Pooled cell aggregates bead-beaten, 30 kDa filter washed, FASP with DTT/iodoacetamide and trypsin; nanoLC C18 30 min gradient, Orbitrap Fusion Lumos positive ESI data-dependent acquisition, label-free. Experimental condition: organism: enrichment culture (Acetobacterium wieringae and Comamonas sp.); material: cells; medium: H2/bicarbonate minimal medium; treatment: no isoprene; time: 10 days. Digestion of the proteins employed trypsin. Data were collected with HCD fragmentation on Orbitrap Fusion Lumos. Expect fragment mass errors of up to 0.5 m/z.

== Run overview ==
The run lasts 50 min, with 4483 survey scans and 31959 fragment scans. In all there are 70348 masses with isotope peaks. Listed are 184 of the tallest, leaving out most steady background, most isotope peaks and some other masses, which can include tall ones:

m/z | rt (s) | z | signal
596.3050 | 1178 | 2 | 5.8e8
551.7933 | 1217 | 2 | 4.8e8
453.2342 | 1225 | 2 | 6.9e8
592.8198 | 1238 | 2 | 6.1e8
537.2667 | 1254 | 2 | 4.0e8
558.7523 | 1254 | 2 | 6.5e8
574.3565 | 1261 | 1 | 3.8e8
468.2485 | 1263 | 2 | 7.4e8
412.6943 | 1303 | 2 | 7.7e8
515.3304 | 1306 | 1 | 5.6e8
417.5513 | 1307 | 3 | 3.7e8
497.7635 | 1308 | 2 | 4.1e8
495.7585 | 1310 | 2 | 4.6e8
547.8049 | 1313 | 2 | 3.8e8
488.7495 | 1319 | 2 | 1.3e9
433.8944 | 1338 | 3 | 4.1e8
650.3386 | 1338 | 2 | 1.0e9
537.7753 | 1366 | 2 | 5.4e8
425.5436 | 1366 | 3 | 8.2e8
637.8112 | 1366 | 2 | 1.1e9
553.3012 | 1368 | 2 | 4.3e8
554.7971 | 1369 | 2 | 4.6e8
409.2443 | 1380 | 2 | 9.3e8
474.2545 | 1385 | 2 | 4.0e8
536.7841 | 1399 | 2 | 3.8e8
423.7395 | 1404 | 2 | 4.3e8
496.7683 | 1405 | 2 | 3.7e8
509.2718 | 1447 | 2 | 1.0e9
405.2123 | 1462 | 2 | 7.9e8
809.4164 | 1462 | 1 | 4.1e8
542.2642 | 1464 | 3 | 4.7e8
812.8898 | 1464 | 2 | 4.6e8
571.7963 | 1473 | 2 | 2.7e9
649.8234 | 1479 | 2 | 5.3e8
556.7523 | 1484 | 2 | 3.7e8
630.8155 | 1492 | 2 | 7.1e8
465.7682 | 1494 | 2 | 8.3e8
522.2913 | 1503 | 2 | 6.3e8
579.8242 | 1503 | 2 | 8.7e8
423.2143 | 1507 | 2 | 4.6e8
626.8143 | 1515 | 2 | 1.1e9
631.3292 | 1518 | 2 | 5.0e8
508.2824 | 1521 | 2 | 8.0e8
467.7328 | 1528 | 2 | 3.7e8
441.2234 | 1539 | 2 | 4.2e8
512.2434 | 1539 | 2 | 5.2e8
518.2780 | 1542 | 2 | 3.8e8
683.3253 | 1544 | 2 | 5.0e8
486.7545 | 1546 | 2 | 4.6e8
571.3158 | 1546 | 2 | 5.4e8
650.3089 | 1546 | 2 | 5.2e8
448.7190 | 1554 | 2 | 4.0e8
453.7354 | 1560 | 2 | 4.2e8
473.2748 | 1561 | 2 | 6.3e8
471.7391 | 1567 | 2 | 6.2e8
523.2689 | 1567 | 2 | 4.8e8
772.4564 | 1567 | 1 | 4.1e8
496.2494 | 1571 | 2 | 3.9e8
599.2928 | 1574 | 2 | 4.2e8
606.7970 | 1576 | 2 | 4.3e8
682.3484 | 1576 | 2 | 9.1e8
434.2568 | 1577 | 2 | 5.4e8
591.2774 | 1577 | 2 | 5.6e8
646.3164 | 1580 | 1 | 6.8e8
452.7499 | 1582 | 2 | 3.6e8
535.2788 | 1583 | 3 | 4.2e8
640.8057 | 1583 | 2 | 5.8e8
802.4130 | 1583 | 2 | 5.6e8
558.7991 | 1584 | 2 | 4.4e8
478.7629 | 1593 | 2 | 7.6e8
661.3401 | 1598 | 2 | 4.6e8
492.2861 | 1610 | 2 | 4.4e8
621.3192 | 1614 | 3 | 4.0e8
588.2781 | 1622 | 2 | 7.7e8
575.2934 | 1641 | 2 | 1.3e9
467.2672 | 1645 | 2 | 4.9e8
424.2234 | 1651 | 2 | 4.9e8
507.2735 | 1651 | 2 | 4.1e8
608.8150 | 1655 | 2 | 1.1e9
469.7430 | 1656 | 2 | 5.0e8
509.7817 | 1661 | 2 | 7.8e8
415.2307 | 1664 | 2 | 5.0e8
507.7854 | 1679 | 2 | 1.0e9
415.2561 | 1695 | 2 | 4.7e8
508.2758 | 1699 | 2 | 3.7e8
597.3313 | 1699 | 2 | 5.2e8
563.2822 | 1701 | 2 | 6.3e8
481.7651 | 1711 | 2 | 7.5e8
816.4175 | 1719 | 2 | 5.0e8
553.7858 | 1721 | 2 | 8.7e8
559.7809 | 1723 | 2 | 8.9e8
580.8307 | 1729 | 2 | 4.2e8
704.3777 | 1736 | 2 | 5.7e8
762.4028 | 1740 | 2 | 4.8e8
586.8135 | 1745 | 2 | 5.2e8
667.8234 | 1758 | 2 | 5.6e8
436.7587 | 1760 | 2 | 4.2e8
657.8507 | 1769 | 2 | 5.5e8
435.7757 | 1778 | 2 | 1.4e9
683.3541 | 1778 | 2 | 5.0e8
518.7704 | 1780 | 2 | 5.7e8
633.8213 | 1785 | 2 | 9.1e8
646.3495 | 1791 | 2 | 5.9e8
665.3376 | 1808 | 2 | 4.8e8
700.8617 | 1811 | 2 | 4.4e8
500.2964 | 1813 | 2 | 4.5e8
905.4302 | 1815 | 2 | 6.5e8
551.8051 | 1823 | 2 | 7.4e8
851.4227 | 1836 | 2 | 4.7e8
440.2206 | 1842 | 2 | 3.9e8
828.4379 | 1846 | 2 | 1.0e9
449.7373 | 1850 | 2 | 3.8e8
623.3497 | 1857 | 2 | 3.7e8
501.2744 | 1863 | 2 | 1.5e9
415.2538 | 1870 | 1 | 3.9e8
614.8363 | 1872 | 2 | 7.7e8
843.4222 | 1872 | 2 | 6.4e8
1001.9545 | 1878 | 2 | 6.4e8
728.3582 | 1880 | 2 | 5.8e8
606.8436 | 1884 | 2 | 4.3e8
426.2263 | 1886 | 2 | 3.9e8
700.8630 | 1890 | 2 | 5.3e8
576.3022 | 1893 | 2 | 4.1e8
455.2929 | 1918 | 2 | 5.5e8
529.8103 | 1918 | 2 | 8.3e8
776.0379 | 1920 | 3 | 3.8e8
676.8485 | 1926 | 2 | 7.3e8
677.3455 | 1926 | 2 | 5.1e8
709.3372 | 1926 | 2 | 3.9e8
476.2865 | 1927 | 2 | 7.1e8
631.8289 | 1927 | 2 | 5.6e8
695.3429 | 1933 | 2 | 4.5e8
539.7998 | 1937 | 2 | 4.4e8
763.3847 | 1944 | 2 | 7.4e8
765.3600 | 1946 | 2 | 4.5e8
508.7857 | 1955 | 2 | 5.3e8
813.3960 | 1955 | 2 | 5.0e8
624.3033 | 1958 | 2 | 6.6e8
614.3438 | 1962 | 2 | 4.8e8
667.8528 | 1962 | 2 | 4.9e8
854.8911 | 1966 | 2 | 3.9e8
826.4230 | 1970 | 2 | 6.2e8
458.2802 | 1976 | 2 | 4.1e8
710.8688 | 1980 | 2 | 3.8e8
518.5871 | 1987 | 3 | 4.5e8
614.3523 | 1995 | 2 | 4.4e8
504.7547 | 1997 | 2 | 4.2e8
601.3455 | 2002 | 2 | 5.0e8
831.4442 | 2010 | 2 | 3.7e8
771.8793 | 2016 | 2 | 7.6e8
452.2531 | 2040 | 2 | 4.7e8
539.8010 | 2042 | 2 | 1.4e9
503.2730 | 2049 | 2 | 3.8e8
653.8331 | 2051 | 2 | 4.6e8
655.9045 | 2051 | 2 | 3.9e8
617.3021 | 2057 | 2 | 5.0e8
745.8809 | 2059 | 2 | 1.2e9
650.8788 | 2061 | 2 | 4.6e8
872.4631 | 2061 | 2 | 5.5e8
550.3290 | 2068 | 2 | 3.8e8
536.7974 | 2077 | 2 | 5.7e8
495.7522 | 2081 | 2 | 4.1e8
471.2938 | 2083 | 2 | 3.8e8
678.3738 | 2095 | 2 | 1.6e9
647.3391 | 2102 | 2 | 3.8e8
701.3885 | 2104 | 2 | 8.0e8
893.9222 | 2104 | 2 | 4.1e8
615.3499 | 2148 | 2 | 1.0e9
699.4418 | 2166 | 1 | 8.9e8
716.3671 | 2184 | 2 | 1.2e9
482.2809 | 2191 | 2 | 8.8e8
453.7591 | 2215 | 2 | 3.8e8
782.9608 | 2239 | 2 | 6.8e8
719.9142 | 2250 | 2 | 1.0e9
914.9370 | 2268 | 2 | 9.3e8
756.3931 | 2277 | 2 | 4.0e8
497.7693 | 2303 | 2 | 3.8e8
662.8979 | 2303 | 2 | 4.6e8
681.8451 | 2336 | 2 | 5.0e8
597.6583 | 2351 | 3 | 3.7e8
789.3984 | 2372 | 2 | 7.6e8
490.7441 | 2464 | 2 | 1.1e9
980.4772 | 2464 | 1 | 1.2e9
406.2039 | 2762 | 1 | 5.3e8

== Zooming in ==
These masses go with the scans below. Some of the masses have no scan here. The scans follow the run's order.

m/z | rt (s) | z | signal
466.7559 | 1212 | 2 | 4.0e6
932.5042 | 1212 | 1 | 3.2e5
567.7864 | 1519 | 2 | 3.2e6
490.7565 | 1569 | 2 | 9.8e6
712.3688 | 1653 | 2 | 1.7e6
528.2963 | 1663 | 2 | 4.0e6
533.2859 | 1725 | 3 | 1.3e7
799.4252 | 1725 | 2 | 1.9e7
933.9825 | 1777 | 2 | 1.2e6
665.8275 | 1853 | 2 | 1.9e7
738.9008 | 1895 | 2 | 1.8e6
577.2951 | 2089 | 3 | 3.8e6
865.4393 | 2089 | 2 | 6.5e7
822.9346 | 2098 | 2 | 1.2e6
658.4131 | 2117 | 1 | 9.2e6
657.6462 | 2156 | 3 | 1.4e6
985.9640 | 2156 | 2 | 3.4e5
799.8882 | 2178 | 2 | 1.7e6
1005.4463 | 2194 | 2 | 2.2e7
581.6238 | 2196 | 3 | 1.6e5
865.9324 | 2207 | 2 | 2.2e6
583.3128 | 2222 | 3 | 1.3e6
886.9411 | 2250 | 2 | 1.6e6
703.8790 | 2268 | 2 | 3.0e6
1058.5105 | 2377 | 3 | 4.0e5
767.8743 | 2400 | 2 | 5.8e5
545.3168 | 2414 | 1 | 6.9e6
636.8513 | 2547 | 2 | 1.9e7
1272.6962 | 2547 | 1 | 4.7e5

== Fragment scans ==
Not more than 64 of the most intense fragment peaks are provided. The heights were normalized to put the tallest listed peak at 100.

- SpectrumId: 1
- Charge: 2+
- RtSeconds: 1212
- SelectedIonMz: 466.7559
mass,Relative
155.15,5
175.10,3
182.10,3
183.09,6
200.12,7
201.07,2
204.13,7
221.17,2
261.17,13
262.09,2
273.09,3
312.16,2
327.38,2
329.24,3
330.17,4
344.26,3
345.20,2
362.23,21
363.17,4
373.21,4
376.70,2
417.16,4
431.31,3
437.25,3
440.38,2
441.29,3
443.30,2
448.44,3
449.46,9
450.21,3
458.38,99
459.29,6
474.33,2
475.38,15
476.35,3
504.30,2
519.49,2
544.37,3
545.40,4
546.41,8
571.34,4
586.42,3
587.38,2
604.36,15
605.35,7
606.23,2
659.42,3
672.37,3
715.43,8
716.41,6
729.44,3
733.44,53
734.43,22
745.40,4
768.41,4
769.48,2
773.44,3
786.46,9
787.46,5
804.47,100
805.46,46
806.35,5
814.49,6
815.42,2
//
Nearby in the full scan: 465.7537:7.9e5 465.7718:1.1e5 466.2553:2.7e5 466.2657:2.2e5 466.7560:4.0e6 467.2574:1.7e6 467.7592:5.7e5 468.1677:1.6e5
Rank 1: KAEELTGGK
Confidence: 0.99
Fragment ions: 183.09 is b2-NH3+; 200.12 is b2+; 204.13 is y2+; 261.17 is y3+; 312.16 is b3-NH3+; 329.24 is b3+; 344.26 is y4-H2O+; 362.23 is y4+; 363.17 is y4+ 13C; 441.29 is b4-NH3+; 475.38 is y5+; 476.35 is y5+ 13C; 571.34 is b5+; 586.42 is y6-H2O+; 604.36 is y6+; 605.35 is y6+ 13C; 672.37 is b6+; 715.43 is y7-H2O+; 729.44 is b7+; 733.44 is y7+; 734.43 is y7+ 13C; 768.41 is b8-H2O+; 786.46 is b8+; 804.47 is y8+; 805.46 is y8+ 13C

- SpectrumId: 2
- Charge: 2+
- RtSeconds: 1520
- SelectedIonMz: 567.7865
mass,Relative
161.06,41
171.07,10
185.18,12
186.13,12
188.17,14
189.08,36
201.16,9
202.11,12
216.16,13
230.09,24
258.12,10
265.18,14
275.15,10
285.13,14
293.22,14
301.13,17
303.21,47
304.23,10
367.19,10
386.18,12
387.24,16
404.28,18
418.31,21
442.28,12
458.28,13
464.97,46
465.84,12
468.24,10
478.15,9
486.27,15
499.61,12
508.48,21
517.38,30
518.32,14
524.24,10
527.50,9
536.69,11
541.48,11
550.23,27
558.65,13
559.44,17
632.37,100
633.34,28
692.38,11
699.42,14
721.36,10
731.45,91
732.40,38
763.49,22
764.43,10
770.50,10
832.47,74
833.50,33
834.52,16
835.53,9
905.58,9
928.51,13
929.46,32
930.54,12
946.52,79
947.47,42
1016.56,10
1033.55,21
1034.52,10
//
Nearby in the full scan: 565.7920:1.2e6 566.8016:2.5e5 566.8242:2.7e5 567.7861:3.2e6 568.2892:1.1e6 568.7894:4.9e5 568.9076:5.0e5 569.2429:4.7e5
Rank 1: TSNTVDVDGVK
Confidence: 0.99
Fragment ions: 161.06 is a2+; 171.07 is b2-H2O+; 189.08 is b2+; 275.15 is a3+; 285.13 is b3-H2O+; 303.21 is y3+ or b3+; 386.18 is b4-H2O+; 387.24 is b4-NH3+; 404.28 is b4+; 418.31 is y4+; 486.27 is b5-NH3+; 517.38 is y5+; 632.37 is y6+; 633.34 is y6+ 13C; 699.42 is b7-H2O+; 731.45 is y7+; 732.40 is y7+ 13C; 832.47 is y8+; 833.50 is y8+ 13C; 928.51 is y9-H2O+; 929.46 is y9-NH3+; 930.54 is y9-NH3+ 13C; 946.52 is y9+; 947.47 is y9+ 13C; 1016.56 is y10-NH3+; 1033.55 is y10+; 1034.52 is y10+ 13C

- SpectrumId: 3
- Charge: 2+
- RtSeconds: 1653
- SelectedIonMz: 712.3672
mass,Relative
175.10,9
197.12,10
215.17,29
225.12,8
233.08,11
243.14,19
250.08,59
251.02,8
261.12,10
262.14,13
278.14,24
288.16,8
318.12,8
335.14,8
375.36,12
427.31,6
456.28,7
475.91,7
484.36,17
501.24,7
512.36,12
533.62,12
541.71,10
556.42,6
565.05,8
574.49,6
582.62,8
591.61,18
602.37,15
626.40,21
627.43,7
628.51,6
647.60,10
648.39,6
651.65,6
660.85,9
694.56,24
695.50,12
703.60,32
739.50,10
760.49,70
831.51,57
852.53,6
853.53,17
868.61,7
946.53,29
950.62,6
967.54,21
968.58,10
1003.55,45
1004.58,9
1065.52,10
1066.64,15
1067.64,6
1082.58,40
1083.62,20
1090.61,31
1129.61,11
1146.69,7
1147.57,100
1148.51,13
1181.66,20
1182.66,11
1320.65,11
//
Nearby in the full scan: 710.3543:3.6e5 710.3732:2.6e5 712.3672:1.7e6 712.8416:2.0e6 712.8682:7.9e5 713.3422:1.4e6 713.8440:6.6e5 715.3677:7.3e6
Rank 1: ELVDNNLNHISR
Confidence: 0.99
Fragment ions: 175.10 is y1+; 215.17 is a2+; 225.12 is b2-H2O+; 243.14 is b2+; 262.14 is y2+; 375.36 is y3+; 427.31 is y7++; 484.36 is y8++; 512.36 is y4+; 591.61 is y10++; 626.40 is y5+; 627.43 is y5+ 13C; 703.60 is prec-H2O++; 739.50 is y6+; 853.53 is y7+; 950.62 is y8-NH3+; 967.54 is y8+; 968.58 is y8+ 13C; 1065.52 is y9-NH3+; 1082.58 is y9+; 1083.62 is y9+ 13C; 1181.66 is y10+; 1182.66 is y10+ 13C

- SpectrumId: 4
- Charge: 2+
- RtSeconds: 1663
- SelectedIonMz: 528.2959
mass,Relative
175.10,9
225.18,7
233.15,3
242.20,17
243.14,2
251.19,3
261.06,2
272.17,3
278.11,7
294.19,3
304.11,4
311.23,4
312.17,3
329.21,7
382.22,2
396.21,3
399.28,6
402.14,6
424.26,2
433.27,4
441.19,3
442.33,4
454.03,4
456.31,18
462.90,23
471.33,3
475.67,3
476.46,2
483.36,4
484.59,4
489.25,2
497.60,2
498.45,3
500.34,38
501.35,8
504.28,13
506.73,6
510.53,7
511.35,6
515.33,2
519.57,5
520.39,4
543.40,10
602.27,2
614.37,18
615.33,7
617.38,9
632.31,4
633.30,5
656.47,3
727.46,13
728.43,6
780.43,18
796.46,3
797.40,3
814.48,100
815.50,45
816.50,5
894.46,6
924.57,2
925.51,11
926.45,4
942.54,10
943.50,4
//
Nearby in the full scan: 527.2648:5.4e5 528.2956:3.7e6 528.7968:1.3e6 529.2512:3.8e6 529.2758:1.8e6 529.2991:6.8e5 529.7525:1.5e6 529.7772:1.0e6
Rank 1: IQSLNPVER
Confidence: 0.99
Fragment ions: 175.10 is y1+; 225.18 is b2-NH3+; 242.20 is b2+; 304.11 is y2+; 311.23 is b3-H2O+; 329.21 is b3+; 424.26 is b4-H2O+; 442.33 is b4+; 462.90 is y8-H2O++; 483.36 is y4-NH3+; 500.34 is y4+; 501.35 is y4+ 13C; 614.37 is y5+; 615.33 is y5+ 13C; 727.46 is y6+; 728.43 is y6+ 13C; 796.46 is y7-H2O+; 814.48 is y7+; 815.50 is y7+ 13C; 924.57 is y8-H2O+; 925.51 is y8-NH3+; 926.45 is y8-NH3+ 13C; 942.54 is y8+; 943.50 is y8+ 13C

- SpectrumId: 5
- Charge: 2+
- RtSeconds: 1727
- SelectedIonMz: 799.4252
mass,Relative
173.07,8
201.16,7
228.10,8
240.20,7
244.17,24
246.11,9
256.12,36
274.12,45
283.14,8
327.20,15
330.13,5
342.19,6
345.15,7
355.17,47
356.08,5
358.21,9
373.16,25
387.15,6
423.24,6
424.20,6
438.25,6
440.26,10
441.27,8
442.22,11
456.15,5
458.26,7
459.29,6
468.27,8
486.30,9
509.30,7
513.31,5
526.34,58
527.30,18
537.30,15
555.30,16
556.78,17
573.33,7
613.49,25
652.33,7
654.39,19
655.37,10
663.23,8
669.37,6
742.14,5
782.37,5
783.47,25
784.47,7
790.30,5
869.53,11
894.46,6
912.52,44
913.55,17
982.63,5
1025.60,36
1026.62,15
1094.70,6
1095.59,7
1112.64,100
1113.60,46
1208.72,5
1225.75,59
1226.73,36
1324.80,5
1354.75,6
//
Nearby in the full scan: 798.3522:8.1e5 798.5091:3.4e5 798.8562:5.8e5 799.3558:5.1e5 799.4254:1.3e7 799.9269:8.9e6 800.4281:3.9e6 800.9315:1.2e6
Rank 1: DGTVLSIEEKPANPK
Confidence: 0.99
Fragment ions: 173.07 is b2+; 244.17 is y2+; 246.11 is a3+; 256.12 is b3-H2O+; 274.12 is b3+; 345.15 is a4+; 355.17 is b4-H2O+; 356.08 is b4-H2O+ 13C; 358.21 is y3+; 373.16 is b4+; 458.26 is a5+; 468.27 is b5-H2O+; 486.30 is b5+; 509.30 is y5-NH3+; 513.31 is y9++; 526.34 is y5+; 527.30 is y5+ 13C; 555.30 is b6-H2O+; 556.78 is y10++; 573.33 is b6+; 613.49 is y11++; 654.39 is y6+; 655.37 is y6+ 13C; 663.23 is y12++; 742.14 is y14++; 783.47 is y7+; 784.47 is y7+ 13C; 894.46 is y8-H2O+; 912.52 is y8+; 913.55 is y8+ 13C; 1025.60 is y9+; 1026.62 is y9+ 13C; 1094.70 is y10-H2O+; 1095.59 is y10-NH3+; 1112.64 is y10+; 1113.60 is y10+ 13C; 1208.72 is y11-NH3+; 1225.75 is y11+; 1226.73 is y11+ 13C; 1324.80 is y12+; 1354.75 is b13+

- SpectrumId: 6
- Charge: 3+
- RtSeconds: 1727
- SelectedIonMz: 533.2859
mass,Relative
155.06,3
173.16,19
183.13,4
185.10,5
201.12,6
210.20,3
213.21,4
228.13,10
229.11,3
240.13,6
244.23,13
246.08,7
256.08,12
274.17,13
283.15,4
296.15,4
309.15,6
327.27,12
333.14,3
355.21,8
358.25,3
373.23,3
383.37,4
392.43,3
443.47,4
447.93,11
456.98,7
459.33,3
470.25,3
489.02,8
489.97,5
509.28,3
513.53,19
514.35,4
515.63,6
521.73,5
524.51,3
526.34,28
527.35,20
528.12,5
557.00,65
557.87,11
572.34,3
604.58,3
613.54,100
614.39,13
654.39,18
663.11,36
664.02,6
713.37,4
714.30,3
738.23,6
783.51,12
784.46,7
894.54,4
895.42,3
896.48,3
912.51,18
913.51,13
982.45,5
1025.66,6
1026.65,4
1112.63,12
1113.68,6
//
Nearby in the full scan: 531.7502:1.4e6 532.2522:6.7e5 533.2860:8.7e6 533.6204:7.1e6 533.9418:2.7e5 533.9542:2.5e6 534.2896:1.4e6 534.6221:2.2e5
The same neutral mass as scan 5, in a different charge state and at about the same time. The peaks in common include scan 5's y7+, y8+, y9+, y9++, y10+, y10++, y11++ and y12++.
Rank 1: DGTVLSIEEKPANPK
Confidence: 0.99
Fragment ions: 155.06 is b2-H2O+; 173.16 is b2+; 244.23 is y2+; 246.08 is a3+; 256.08 is b3-H2O+ or y7-H2O+++; 274.17 is b3+; 355.21 is b4-H2O+; 358.25 is y3+; 373.23 is b4+; 392.43 is y7++; 447.93 is y8-H2O++; 456.98 is y8++; 509.28 is y5-NH3+; 513.53 is y9++; 526.34 is y5+; 557.00 is y10++; 613.54 is y11++; 654.39 is y6+; 663.11 is y12++; 713.37 is y13++; 783.51 is y7+; 784.46 is y7+ 13C; 894.54 is y8-H2O+; 895.42 is y8-H2O+ 13C; 912.51 is y8+; 913.51 is y8+ 13C; 1025.66 is y9+; 1026.65 is y9+ 13C; 1112.63 is y10+; 1113.68 is y10+ 13C

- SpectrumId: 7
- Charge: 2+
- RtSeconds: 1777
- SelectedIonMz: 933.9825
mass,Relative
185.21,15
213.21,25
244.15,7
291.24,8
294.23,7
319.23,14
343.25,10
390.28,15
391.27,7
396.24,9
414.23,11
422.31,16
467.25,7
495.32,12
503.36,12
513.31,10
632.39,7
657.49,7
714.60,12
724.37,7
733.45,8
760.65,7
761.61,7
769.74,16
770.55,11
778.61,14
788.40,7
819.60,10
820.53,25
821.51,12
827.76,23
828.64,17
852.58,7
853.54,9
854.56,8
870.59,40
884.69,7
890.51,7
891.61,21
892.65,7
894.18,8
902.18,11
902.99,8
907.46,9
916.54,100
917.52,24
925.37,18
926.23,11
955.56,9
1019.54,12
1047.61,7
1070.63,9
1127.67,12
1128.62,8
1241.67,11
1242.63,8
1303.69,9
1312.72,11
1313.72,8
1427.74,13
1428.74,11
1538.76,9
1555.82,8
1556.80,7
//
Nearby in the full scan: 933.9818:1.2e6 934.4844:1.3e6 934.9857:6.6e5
Rank 1: VLVQDANGHISTELAGDK
Confidence: 0.99
Fragment ions: 185.21 is a2+; 213.21 is b2+; 244.15 is y2-H2O+; 294.23 is b3-H2O+; 319.23 is y3+; 390.28 is y4+; 422.31 is b4-H2O+; 467.25 is y9++; 503.36 is y5+; 632.39 is y6+; 714.60 is y14++; 733.45 is y7+; 778.61 is y15++; 820.53 is y8+; 821.51 is y8+ 13C; 884.69 is y17++; 916.54 is b9-H2O+ or y9-NH3+; 925.37 is prec-H2O++; 1047.61 is b10+; 1070.63 is y10+; 1127.67 is y11+; 1128.62 is y11+ 13C; 1241.67 is y12+; 1242.63 is y12+ 13C; 1312.72 is y13+; 1313.72 is y13+ 13C; 1427.74 is y14+; 1428.74 is y14+ 13C; 1538.76 is y15-NH3+; 1555.82 is y15+; 1556.80 is y15+ 13C

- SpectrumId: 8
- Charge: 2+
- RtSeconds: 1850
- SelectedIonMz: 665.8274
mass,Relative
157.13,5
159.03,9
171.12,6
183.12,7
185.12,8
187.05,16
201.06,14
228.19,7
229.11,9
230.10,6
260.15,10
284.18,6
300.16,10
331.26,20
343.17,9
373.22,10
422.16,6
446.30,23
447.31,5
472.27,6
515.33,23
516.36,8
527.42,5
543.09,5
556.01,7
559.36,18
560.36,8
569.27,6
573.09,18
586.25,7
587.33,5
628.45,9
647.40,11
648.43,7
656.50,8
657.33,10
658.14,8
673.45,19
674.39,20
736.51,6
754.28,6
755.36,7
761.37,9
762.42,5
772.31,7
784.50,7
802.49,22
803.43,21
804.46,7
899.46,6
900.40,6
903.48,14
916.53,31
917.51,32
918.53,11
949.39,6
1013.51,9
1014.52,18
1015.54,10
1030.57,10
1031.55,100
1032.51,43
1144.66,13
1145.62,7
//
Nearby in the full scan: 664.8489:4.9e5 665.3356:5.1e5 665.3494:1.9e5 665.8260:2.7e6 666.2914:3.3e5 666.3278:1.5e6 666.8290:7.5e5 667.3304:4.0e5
Rank 1: ADLNNEN(+0.98)LDALK
Confidence: 0.40
Not ruled out: ADLNN(+0.98)ENLDALK 0.30; ADLN(+0.98)NENLDALK 0.25
Too few site-determining ions to place the modification firmly.
Fragment ions under the best match: 159.03 is a2+; 187.05 is b2+; 260.15 is y2+; 300.16 is b3+; 331.26 is y3+; 446.30 is y4+; 447.31 is y4+ 13C; 559.36 is y5+; 560.36 is y5+ 13C; 573.09 is y10++; 656.50 is y6-H2O+; 674.39 is y6+; 754.28 is b7-H2O+; 755.36 is b7-NH3+; 772.31 is b7+; 803.43 is y7+; 804.46 is y7+ 13C; 899.46 is y8-H2O+; 917.51 is y8+; 918.53 is y8+ 13C; 1013.51 is y9-H2O+; 1014.52 is y9-NH3+; 1015.54 is y9-NH3+ 13C; 1031.55 is y9+; 1032.51 is y9+ 13C; 1144.66 is y10+; 1145.62 is y10+ 13C

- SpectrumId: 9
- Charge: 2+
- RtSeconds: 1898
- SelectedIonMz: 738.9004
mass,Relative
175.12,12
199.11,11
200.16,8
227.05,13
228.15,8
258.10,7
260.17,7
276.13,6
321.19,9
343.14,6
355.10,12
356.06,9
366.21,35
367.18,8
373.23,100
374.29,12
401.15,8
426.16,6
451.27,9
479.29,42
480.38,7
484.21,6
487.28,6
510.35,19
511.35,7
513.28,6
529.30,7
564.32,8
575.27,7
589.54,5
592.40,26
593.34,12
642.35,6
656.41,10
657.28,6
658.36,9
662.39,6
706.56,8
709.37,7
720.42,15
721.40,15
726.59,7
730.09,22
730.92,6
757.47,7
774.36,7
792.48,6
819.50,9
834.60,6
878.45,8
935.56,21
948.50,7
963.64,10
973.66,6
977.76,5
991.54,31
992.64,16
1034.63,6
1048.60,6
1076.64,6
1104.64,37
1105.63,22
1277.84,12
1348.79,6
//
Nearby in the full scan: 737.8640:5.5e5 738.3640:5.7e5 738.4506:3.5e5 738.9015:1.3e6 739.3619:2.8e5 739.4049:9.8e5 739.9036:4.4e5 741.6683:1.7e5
Rank 1: KASELEYGLIPEK
Confidence: 0.99
Fragment ions: 200.16 is b2+; 258.10 is y2-H2O+; 276.13 is y2+; 373.23 is y3+; 374.29 is y3+ 13C; 529.30 is b5+; 656.41 is y6+; 658.36 is b6+; 730.09 is prec-H2O++; 819.50 is y7+; 878.45 is b8+; 948.50 is y8+; 973.66 is b9-H2O+; 991.54 is b9+; 992.64 is b9+ 13C; 1076.64 is a10+; 1104.64 is b10+; 1105.63 is b10+ 13C; 1277.84 is y11+; 1348.79 is y12+

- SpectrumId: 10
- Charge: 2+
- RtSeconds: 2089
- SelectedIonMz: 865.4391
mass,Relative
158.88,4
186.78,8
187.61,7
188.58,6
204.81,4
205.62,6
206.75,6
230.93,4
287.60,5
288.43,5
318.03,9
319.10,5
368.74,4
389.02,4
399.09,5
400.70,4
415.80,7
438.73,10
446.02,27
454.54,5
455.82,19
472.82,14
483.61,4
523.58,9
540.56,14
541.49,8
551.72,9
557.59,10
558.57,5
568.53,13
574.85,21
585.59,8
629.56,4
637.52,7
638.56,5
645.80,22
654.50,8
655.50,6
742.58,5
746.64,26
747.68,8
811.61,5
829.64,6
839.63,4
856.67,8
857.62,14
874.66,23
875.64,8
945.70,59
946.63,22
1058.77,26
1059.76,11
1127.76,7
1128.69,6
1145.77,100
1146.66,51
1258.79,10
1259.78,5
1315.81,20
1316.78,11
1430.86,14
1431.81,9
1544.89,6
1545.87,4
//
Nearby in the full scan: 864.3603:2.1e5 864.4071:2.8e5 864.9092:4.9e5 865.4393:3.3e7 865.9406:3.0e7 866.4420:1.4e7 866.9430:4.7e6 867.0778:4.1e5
Rank 1: NANDGISLAQTAEGALGK
Confidence: 0.99
Fragment ions: 557.59 is y6-NH3+ or a6+; 568.53 is b6-NH3+; 585.59 is b6+; 645.80 is y7+; 654.50 is b7-H2O+; 746.64 is y8+; 747.68 is y8+ 13C; 839.63 is b9-NH3+; 874.66 is y9+; 875.64 is y9+ 13C; 945.70 is y10+; 946.63 is y10+ 13C; 1058.77 is y11+; 1059.76 is y11+ 13C; 1127.76 is y12-H2O+; 1145.77 is y12+; 1146.66 is y12+ 13C; 1258.79 is y13+; 1259.78 is y13+ 13C; 1315.81 is y14+; 1316.78 is y14+ 13C; 1430.86 is y15+; 1431.81 is y15+ 13C; 1544.89 is y16+; 1545.87 is y16+ 13C

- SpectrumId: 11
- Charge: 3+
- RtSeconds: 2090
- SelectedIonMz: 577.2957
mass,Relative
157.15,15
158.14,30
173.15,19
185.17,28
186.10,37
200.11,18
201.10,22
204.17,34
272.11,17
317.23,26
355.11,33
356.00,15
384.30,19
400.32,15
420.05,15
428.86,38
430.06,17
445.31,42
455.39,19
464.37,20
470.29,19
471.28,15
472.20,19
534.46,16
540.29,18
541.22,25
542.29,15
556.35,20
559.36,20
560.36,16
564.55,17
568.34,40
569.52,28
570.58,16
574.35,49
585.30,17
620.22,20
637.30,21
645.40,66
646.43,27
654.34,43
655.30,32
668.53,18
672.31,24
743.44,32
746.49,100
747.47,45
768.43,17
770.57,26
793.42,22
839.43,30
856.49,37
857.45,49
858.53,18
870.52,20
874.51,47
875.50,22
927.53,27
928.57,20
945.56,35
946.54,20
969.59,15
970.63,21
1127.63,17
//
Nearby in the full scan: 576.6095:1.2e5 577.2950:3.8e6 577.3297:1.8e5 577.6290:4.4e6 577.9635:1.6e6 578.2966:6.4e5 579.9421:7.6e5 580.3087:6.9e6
Same neutral mass as scan 10, at another charge and at about the same time. Recurring here: scan 10's b6+, y7+, y8+, y9+ and y10+.
Rank 1: NANDGISLAQTAEGALGK
Confidence: 0.99
Fragment ions: 158.14 is a2+; 186.10 is b2+; 204.17 is y2+; 272.11 is a3+; 317.23 is y3+; 428.86 is b9++; 445.31 is y5+; 472.20 is b5+; 534.46 is b11-H2O++; 556.35 is y6-H2O+; 574.35 is y6+; 585.30 is b6+; 645.40 is y7+; 646.43 is y7+ 13C; 654.34 is b7-H2O+; 672.31 is b7+; 746.49 is y8+; 747.47 is y8+ 13C; 768.43 is b8-NH3+; 856.49 is b9+; 874.51 is y9+; 875.50 is y9+ 13C; 927.53 is y10-H2O+; 928.57 is y10-H2O+ 13C; 945.56 is y10+; 946.54 is y10+ 13C; 1127.63 is y12-H2O+

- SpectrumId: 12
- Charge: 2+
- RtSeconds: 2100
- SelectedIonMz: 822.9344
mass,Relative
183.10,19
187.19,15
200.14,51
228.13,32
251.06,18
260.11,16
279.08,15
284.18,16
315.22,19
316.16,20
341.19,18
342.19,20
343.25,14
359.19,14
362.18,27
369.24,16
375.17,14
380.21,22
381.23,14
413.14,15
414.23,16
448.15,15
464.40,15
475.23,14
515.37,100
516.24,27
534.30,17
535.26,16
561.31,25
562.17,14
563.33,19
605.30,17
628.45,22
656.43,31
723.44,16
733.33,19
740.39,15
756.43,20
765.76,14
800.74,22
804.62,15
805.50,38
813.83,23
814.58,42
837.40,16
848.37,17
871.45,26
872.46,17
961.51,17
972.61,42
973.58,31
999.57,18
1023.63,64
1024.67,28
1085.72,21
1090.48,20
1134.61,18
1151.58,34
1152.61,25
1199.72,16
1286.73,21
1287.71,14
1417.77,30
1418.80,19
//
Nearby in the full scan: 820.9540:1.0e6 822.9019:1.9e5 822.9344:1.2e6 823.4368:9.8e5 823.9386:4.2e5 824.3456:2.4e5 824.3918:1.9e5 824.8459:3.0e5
Rank 1: QVMSNLTDQLPSAIK
Confidence: 0.99
Fragment ions: 200.14 is a2+; 228.13 is b2+; 260.11 is y2+; 341.19 is b3-H2O+; 342.19 is b3-NH3+; 359.19 is b3+; 515.37 is y5+; 516.24 is y5+ 13C; 628.45 is y6+; 656.43 is b6-NH3+; 756.43 is y7+ or b7-H2O+; 813.83 is prec-H2O++; 871.45 is y8+ or b8-H2O+; 972.61 is y9+; 973.58 is y9+ 13C; 999.57 is b9-H2O+; 1085.72 is y10+; 1199.72 is y11+; 1286.73 is y12+; 1287.71 is y12+ 13C; 1417.77 is y13+; 1418.80 is y13+ 13C

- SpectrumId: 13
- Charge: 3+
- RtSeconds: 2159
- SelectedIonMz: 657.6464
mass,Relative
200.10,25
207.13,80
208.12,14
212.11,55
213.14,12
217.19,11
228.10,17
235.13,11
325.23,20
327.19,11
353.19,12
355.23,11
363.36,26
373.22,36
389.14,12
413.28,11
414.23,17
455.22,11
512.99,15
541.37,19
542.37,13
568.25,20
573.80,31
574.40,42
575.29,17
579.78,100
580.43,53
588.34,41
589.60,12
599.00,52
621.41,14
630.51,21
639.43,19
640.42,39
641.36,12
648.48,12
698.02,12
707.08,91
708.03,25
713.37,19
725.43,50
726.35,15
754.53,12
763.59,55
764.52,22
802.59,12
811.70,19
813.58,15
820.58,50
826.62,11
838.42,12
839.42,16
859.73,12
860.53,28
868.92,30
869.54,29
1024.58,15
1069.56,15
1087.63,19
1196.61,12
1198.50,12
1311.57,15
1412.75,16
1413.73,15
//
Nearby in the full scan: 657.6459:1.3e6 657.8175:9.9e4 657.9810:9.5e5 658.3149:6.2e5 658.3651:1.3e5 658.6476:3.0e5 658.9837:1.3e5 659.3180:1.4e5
Rank 1: SFPNLTDGDWLHGGTPEK
Confidence: 0.99
Fragment ions: 207.13 is a2+; 217.19 is b2-H2O+; 235.13 is b2+; 355.23 is y3-H2O+; 363.36 is y7++; 373.22 is y3+; 512.99 is y9++; 579.78 is y16+++; 588.34 is y6+; 599.00 is y11++; 698.02 is y13-H2O++; 707.08 is y13++; 725.43 is y7+; 726.35 is y7+ 13C; 754.53 is y14-H2O++; 763.59 is y14++; 820.58 is y15++; 838.42 is y8+; 839.42 is b16-H2O++; 868.92 is y16++; 1024.58 is y9+; 1196.61 is y11+; 1311.57 is y12+; 1412.75 is y13+; 1413.73 is y13+ 13C

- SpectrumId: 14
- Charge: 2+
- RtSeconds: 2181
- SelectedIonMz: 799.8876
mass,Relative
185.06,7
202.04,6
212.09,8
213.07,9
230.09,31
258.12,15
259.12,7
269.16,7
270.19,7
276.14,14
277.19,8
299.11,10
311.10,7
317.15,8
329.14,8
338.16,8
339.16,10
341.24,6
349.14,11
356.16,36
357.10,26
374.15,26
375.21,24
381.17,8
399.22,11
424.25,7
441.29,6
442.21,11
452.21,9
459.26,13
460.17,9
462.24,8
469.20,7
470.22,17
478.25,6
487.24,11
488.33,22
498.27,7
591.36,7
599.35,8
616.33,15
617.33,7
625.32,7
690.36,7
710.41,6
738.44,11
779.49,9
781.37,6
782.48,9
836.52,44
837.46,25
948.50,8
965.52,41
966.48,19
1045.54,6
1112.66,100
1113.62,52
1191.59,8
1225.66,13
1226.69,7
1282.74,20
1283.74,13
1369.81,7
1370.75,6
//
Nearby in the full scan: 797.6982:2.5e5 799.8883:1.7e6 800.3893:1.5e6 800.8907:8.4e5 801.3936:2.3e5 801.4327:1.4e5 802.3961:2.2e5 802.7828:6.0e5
Rank 1: DNSGIFEGYQLVEK
Confidence: 0.99
Fragment ions: 202.04 is a2+; 212.09 is b2-H2O+; 213.07 is b2-NH3+; 230.09 is b2+; 258.12 is y2-H2O+; 276.14 is y2+; 299.11 is b3-H2O+; 317.15 is b3+; 356.16 is b4-H2O+; 374.15 is b4+; 375.21 is y3+; 459.26 is a5+; 469.20 is b5-H2O+; 470.22 is b5-NH3+; 487.24 is b5+; 488.33 is y4+; 599.35 is y5-NH3+; 616.33 is b6-H2O+ or y5+; 779.49 is y6+; 836.52 is y7+; 837.46 is y7+ 13C; 948.50 is y8-NH3+; 965.52 is y8+; 966.48 is y8+ 13C; 1112.66 is y9+; 1113.62 is y9+ 13C; 1225.66 is y10+; 1226.69 is y10+ 13C; 1282.74 is y11+; 1283.74 is y11+ 13C; 1369.81 is y12+; 1370.75 is y12+ 13C

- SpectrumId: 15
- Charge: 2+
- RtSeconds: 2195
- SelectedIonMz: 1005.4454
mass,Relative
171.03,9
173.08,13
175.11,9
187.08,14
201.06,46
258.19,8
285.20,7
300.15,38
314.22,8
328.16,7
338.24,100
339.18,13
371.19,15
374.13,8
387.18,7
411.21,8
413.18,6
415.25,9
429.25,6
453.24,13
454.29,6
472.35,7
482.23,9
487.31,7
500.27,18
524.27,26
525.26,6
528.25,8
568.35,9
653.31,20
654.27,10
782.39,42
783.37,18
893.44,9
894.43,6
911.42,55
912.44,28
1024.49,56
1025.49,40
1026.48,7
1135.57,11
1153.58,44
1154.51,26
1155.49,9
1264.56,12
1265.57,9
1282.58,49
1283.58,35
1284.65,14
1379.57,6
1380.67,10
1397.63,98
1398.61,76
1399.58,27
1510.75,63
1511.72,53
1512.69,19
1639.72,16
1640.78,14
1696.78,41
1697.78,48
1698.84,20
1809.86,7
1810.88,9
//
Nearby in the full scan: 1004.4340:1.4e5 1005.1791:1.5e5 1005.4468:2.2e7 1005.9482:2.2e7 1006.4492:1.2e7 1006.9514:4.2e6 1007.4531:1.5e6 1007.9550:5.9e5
Rank 1: AELGELDEELEEEADYR
Confidence: 0.99
Fragment ions: 173.08 is a2+; 175.11 is y1+; 201.06 is b2+; 314.22 is b3+; 338.24 is y2+; 371.19 is b4+; 453.24 is y3+; 472.35 is a5+; 482.23 is b5-H2O+; 500.27 is b5+; 524.27 is y4+; 525.26 is y4+ 13C; 568.35 is y9-H2O++; 653.31 is y5+; 654.27 is y5+ 13C; 782.39 is y6+; 783.37 is y6+ 13C; 893.44 is y7-H2O+; 911.42 is y7+; 912.44 is y7+ 13C; 1024.49 is y8+; 1025.49 is y8+ 13C; 1135.57 is y9-H2O+; 1153.58 is y9+; 1154.51 is y9+ 13C; 1264.56 is y10-H2O+; 1282.58 is y10+; 1283.58 is y10+ 13C; 1379.57 is y11-H2O+; 1380.67 is y11-NH3+; 1397.63 is y11+; 1398.61 is y11+ 13C; 1510.75 is y12+; 1511.72 is y12+ 13C; 1639.72 is y13+; 1640.78 is y13+ 13C; 1696.78 is y14+; 1697.78 is y14+ 13C; 1809.86 is y15+; 1810.88 is y15+ 13C

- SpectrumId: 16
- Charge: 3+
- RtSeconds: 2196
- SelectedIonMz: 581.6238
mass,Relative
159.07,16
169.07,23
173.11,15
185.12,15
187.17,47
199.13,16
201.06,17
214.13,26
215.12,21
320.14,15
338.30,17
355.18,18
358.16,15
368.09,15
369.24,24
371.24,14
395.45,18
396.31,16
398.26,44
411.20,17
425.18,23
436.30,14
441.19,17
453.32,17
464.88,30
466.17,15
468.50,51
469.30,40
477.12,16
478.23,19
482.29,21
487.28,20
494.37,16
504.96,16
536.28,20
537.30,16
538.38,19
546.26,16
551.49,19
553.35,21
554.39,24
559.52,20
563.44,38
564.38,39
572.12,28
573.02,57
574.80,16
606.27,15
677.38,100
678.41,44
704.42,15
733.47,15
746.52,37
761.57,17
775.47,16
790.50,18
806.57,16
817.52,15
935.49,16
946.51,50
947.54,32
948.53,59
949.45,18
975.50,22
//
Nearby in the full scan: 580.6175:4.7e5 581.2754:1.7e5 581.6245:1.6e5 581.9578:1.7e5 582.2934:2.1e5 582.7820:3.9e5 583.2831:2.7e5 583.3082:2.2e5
Rank 1: no confident match

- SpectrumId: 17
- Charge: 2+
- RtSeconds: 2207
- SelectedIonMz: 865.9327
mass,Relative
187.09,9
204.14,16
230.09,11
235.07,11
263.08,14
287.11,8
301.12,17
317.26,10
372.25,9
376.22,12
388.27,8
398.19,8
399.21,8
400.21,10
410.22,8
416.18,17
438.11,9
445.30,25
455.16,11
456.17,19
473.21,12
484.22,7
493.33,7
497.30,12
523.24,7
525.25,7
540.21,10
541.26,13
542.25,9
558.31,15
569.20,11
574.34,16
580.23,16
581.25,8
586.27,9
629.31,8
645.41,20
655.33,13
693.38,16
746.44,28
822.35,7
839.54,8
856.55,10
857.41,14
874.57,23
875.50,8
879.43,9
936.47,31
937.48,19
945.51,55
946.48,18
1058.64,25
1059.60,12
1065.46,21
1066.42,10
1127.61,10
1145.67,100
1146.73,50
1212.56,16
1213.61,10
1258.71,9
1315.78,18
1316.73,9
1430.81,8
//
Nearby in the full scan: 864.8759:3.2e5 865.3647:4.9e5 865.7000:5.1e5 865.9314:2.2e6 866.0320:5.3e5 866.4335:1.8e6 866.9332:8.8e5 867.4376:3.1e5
Relative to scan 11, the neutral mass is about 0.99 Da heavier. The peaks in common include that scan's y2+, y3+, y5+, y6+, y7+, y8+, y9+ and y10+.
Rank 1: N(+0.98)ANDGISLAQTAEGALGK
Confidence: 0.85
Not ruled out: NAN(+0.98)DGISLAQTAEGALGK 0.10
Too few site-determining ions to place the modification firmly.
Fragment ions under the best match: 187.09 is b2+; 204.14 is y2+; 301.12 is b3+; 317.26 is y3+; 388.27 is y4+; 398.19 is b4-H2O+; 416.18 is b4+; 445.30 is y5+; 455.16 is b5-H2O+; 456.17 is b5-NH3+; 473.21 is b5+; 558.31 is a6+; 569.20 is b6-NH3+; 574.34 is y6+; 586.27 is b6+; 645.41 is y7+; 655.33 is b7-H2O+; 746.44 is y8+; 857.41 is b9+; 874.57 is y9+; 875.50 is y9+ 13C; 945.51 is y10+; 946.48 is y10+ 13C; 1058.64 is y11+; 1059.60 is y11+ 13C; 1127.61 is y12-H2O+; 1145.67 is y12+; 1146.73 is y12+ 13C; 1258.71 is y13+; 1315.78 is y14+; 1316.73 is y14+ 13C; 1430.81 is y15+

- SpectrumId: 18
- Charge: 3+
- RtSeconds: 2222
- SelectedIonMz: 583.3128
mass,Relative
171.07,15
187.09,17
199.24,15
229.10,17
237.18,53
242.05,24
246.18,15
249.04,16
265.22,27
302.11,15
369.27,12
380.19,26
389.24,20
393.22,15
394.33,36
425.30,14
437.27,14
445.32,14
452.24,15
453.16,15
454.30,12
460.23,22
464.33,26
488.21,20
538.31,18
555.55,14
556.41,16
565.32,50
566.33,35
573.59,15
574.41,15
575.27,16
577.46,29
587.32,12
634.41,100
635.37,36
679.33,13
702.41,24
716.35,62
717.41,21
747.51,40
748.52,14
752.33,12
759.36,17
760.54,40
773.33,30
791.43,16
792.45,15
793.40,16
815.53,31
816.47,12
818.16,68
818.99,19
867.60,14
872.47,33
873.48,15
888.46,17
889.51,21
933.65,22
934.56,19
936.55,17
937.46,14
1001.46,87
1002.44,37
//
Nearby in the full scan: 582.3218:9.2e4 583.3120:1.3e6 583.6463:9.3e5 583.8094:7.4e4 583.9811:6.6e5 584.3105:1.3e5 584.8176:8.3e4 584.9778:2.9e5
Rank 1: IDSRDEVGELGLAFVK
Confidence: 0.99
Fragment ions: 246.18 is y2+; 393.22 is y3+; 464.33 is y4+; 587.32 is b5+; 634.41 is y6+; 635.37 is y6+ 13C; 716.35 is b6+; 717.41 is b6+ 13C; 747.51 is y7+; 748.52 is y7+ 13C; 760.54 is y14++; 815.53 is b7+; 816.47 is b7+ 13C; 818.16 is y15++; 872.47 is b8+; 873.48 is b8+ 13C; 933.65 is y9+; 1001.46 is b9+; 1002.44 is b9+ 13C

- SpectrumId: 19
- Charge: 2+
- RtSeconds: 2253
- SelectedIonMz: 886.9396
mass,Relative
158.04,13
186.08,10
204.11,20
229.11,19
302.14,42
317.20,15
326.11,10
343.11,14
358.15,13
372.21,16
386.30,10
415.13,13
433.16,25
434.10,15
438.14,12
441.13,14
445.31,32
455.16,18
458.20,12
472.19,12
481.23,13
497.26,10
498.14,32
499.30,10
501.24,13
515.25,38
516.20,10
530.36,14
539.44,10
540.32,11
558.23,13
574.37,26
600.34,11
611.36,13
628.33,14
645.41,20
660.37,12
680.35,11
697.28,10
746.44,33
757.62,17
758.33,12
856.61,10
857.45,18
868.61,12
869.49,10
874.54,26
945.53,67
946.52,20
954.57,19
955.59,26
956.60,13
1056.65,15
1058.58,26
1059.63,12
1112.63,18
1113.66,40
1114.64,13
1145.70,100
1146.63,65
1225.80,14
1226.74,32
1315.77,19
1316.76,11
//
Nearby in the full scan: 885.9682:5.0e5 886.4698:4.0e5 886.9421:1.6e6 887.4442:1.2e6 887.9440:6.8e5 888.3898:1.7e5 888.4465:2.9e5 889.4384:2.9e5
Against scan 11, this peptide measures about 43.00 Da heavier. The peaks in common include scan 11's y2+, y3+, y5+, y6+, y7+, y8+, y9+ and y10+. Shifted by that mass: scan 11's b2+ to 229.11, b5+ to 515.25, b6+ to 628.33.
Rank 1: (+43.01)-NANDGISLAQTAEGALGK
Confidence: 0.80
Fragment ions: 158.04 is b1+; 204.11 is y2+; 229.11 is b2+; 317.20 is y3+; 326.11 is b3-NH3+; 343.11 is b3+; 441.13 is b4-NH3+; 445.31 is y5+; 458.20 is b4+; 497.26 is b5-H2O+; 498.14 is b5-NH3+; 499.30 is b5-NH3+ 13C; 515.25 is b5+; 516.20 is b5+ 13C; 574.37 is y6+; 600.34 is a6+; 611.36 is b6-NH3+; 628.33 is b6+; 645.41 is y7+; 697.28 is b7-H2O+; 746.44 is y8+; 857.45 is y9-NH3+; 874.54 is y9+; 945.53 is y10+; 946.52 is y10+ 13C; 1058.58 is y11+; 1059.63 is y11+ 13C; 1145.70 is y12+; 1146.63 is y12+ 13C; 1315.77 is y14+; 1316.76 is y14+ 13C

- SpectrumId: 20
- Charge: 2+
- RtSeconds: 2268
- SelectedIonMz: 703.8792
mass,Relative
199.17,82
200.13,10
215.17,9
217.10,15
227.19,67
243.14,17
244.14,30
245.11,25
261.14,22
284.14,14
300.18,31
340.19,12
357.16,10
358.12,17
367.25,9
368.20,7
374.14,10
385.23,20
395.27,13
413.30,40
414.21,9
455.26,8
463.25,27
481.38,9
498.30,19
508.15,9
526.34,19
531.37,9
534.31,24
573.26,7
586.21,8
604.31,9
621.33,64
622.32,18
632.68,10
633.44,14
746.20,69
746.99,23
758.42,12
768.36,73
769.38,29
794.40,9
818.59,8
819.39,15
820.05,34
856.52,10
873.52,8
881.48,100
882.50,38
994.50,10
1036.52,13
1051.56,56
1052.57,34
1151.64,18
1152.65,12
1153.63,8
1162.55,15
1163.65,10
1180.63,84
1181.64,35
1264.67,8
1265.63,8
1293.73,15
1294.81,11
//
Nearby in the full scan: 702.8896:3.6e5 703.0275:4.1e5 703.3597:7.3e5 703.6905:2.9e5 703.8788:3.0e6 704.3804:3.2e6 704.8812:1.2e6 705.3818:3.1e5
Rank 1: ILEGILFSASDNK
Confidence: 0.99
Fragment ions: 199.17 is a2+; 227.19 is b2+; 243.14 is y2-H2O+; 244.14 is y2-NH3+; 261.14 is y2+; 385.23 is a4+; 395.27 is b4-H2O+; 413.30 is b4+; 414.21 is b4+ 13C; 463.25 is y4+; 526.34 is b5+; 534.31 is y5+; 604.31 is y6-NH3+; 621.33 is y6+; 622.32 is y6+ 13C; 768.36 is y7+; 769.38 is y7+ 13C; 873.52 is b8+; 881.48 is y8+; 882.50 is y8+ 13C; 994.50 is y9+; 1051.56 is y10+; 1052.57 is y10+ 13C; 1180.63 is y11+; 1181.64 is y11+ 13C; 1293.73 is y12+; 1294.81 is y12+ 13C

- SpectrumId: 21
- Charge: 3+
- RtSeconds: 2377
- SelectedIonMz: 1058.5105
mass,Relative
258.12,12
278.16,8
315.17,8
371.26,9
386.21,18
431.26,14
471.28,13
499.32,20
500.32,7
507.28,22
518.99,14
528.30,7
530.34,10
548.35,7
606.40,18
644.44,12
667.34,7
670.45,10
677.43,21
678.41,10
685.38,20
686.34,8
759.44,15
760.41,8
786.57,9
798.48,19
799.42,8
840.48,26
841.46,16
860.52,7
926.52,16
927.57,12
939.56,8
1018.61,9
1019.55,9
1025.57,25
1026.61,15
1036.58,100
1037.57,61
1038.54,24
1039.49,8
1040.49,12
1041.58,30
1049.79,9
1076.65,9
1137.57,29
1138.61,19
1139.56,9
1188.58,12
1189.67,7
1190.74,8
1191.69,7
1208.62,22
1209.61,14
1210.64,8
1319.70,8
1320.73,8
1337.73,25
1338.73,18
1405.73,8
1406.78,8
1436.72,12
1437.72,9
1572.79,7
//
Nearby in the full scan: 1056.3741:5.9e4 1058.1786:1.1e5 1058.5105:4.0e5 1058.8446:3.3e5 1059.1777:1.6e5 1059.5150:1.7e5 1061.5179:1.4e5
Rank 1: AGEQIGELQVYNGETFVEATPVYAVNDMK picked at isotope +1
Confidence: 0.98
Fragment ions: 258.12 is b3+; 278.16 is y2+; 386.21 is b4+; 471.28 is a5+; 499.32 is b5+; 500.32 is b5+ 13C; 507.28 is y4+; 518.99 is y9++; 528.30 is a6+; 606.40 is y5+; 667.34 is b7-H2O+; 677.43 is y6+; 678.41 is y6+ 13C; 685.38 is b7+; 686.34 is b7+ 13C; 786.57 is b15-H2O++; 798.48 is b8+; 799.42 is b8+ 13C; 840.48 is y7+; 841.46 is y7+ 13C; 926.52 is b9+; 927.57 is b9+ 13C; 939.56 is y8+; 1018.61 is b19++ or y9-H2O+; 1019.55 is y9-NH3+; 1025.57 is b10+; 1026.61 is b10+ 13C; 1036.58 is y9+; 1037.57 is y9+ 13C; 1137.57 is y10+; 1138.61 is y10+ 13C; 1190.74 is y11-H2O+; 1208.62 is y11+; 1209.61 is y11+ 13C; 1319.70 is y12-H2O+; 1320.73 is y12-NH3+; 1337.73 is y12+; 1338.73 is y12+ 13C; 1436.72 is y13+; 1437.72 is y13+ 13C; 1572.79 is b15-NH3+

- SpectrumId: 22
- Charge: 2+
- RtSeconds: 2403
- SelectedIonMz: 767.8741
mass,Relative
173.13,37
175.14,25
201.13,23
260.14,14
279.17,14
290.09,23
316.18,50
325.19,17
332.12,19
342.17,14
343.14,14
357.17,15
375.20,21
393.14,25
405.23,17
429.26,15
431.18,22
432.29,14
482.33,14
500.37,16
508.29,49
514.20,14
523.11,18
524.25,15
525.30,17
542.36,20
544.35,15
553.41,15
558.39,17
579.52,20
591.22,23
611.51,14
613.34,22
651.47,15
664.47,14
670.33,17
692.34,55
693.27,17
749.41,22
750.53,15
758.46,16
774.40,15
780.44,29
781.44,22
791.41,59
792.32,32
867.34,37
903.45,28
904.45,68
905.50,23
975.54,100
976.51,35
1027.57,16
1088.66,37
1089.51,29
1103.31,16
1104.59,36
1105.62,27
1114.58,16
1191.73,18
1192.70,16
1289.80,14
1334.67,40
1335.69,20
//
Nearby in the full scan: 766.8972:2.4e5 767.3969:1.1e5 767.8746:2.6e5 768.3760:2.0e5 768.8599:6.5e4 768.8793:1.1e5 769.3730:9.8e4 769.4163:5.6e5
Rank 1: TVDMLALVTGEDDR
Confidence: 0.99
Fragment ions: 173.13 is a2+; 175.14 is y1+; 201.13 is b2+; 290.09 is y2+; 316.18 is b3+; 405.23 is y3+; 429.26 is b4-H2O+; 542.36 is b5-H2O+; 591.22 is y5+; 613.34 is b6-H2O+; 692.34 is y6+; 693.27 is y6+ 13C; 774.40 is y7-NH3+; 791.41 is y7+; 792.32 is y7+ 13C; 904.45 is y8+; 905.50 is y8+ 13C; 975.54 is y9+; 976.51 is y9+ 13C; 1088.66 is y10+; 1089.51 is y10+ 13C; 1334.67 is y12+; 1335.69 is y12+ 13C

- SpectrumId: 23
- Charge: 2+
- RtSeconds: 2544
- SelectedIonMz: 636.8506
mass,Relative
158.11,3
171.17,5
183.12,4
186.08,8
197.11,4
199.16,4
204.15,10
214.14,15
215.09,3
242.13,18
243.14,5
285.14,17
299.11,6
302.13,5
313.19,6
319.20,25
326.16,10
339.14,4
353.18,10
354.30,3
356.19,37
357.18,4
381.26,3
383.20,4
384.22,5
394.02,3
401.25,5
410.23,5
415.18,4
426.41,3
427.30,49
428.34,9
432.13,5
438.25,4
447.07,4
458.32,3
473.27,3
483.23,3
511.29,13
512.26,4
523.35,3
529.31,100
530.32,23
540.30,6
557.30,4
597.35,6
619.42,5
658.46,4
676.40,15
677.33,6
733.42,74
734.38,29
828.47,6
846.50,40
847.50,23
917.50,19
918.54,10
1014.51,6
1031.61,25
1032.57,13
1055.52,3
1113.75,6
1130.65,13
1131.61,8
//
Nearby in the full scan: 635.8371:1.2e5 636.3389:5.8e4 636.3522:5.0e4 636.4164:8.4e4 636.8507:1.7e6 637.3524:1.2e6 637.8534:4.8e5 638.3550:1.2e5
Rank 1: (+43.01)-VVNALGFPIDGK
Confidence: 0.90
Fragment ions: 186.08 is y2-H2O+; 204.15 is y2+; 214.14 is a2+; 242.13 is b2+; 302.13 is y3-NH3+; 319.20 is y3+; 339.14 is b3-NH3+; 356.19 is b3+; 357.18 is b3+ 13C; 410.23 is b4-NH3+; 427.30 is b4+; 428.34 is b4+ 13C; 432.13 is y4+; 511.29 is y5-H2O+; 523.35 is b5-NH3+; 529.31 is y5+; 530.32 is y5+ 13C; 540.30 is b5+; 597.35 is b6+; 658.46 is y6-H2O+; 676.40 is y6+; 677.33 is y6+ 13C; 733.42 is y7+; 734.38 is y7+ 13C; 828.47 is y8-H2O+; 846.50 is y8+; 847.50 is y8+ 13C; 917.50 is y9+; 918.54 is y9+ 13C; 1014.51 is y10-NH3+; 1031.61 is y10+; 1032.57 is y10+ 13C; 1130.65 is y11+; 1131.61 is y11+ 13C

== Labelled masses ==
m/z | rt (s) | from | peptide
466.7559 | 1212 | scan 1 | KAEELTGGK
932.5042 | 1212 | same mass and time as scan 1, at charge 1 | KAEELTGGK
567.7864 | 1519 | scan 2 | TSNTVDVDGVK
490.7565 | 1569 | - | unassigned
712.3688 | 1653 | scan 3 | ELVDNNLNHISR
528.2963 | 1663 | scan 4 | IQSLNPVER
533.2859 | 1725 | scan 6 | DGTVLSIEEKPANPK
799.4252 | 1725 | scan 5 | DGTVLSIEEKPANPK
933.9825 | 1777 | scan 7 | VLVQDANGHISTELAGDK
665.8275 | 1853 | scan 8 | ADLNNEN(+0.98)LDALK (site uncertain)
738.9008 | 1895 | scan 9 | KASELEYGLIPEK
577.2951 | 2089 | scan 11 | NANDGISLAQTAEGALGK
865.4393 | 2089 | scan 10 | NANDGISLAQTAEGALGK
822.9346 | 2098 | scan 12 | QVMSNLTDQLPSAIK
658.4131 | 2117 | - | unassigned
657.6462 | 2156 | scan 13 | SFPNLTDGDWLHGGTPEK
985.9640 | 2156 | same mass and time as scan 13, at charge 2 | SFPNLTDGDWLHGGTPEK
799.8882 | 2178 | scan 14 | DNSGIFEGYQLVEK
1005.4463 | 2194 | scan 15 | AELGELDEELEEEADYR
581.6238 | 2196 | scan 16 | unassigned
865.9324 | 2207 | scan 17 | N(+0.98)ANDGISLAQTAEGALGK (site uncertain)
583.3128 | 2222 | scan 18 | IDSRDEVGELGLAFVK
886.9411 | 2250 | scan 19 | (+43.01)-NANDGISLAQTAEGALGK (uncertain)
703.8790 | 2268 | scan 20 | ILEGILFSASDNK
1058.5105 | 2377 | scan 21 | AGEQIGELQVYNGETFVEATPVYAVNDMK picked at isotope +1
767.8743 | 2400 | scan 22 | TVDMLALVTGEDDR
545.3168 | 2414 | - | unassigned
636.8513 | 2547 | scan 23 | (+43.01)-VVNALGFPIDGK
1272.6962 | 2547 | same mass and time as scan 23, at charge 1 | (+43.01)-VVNALGFPIDGK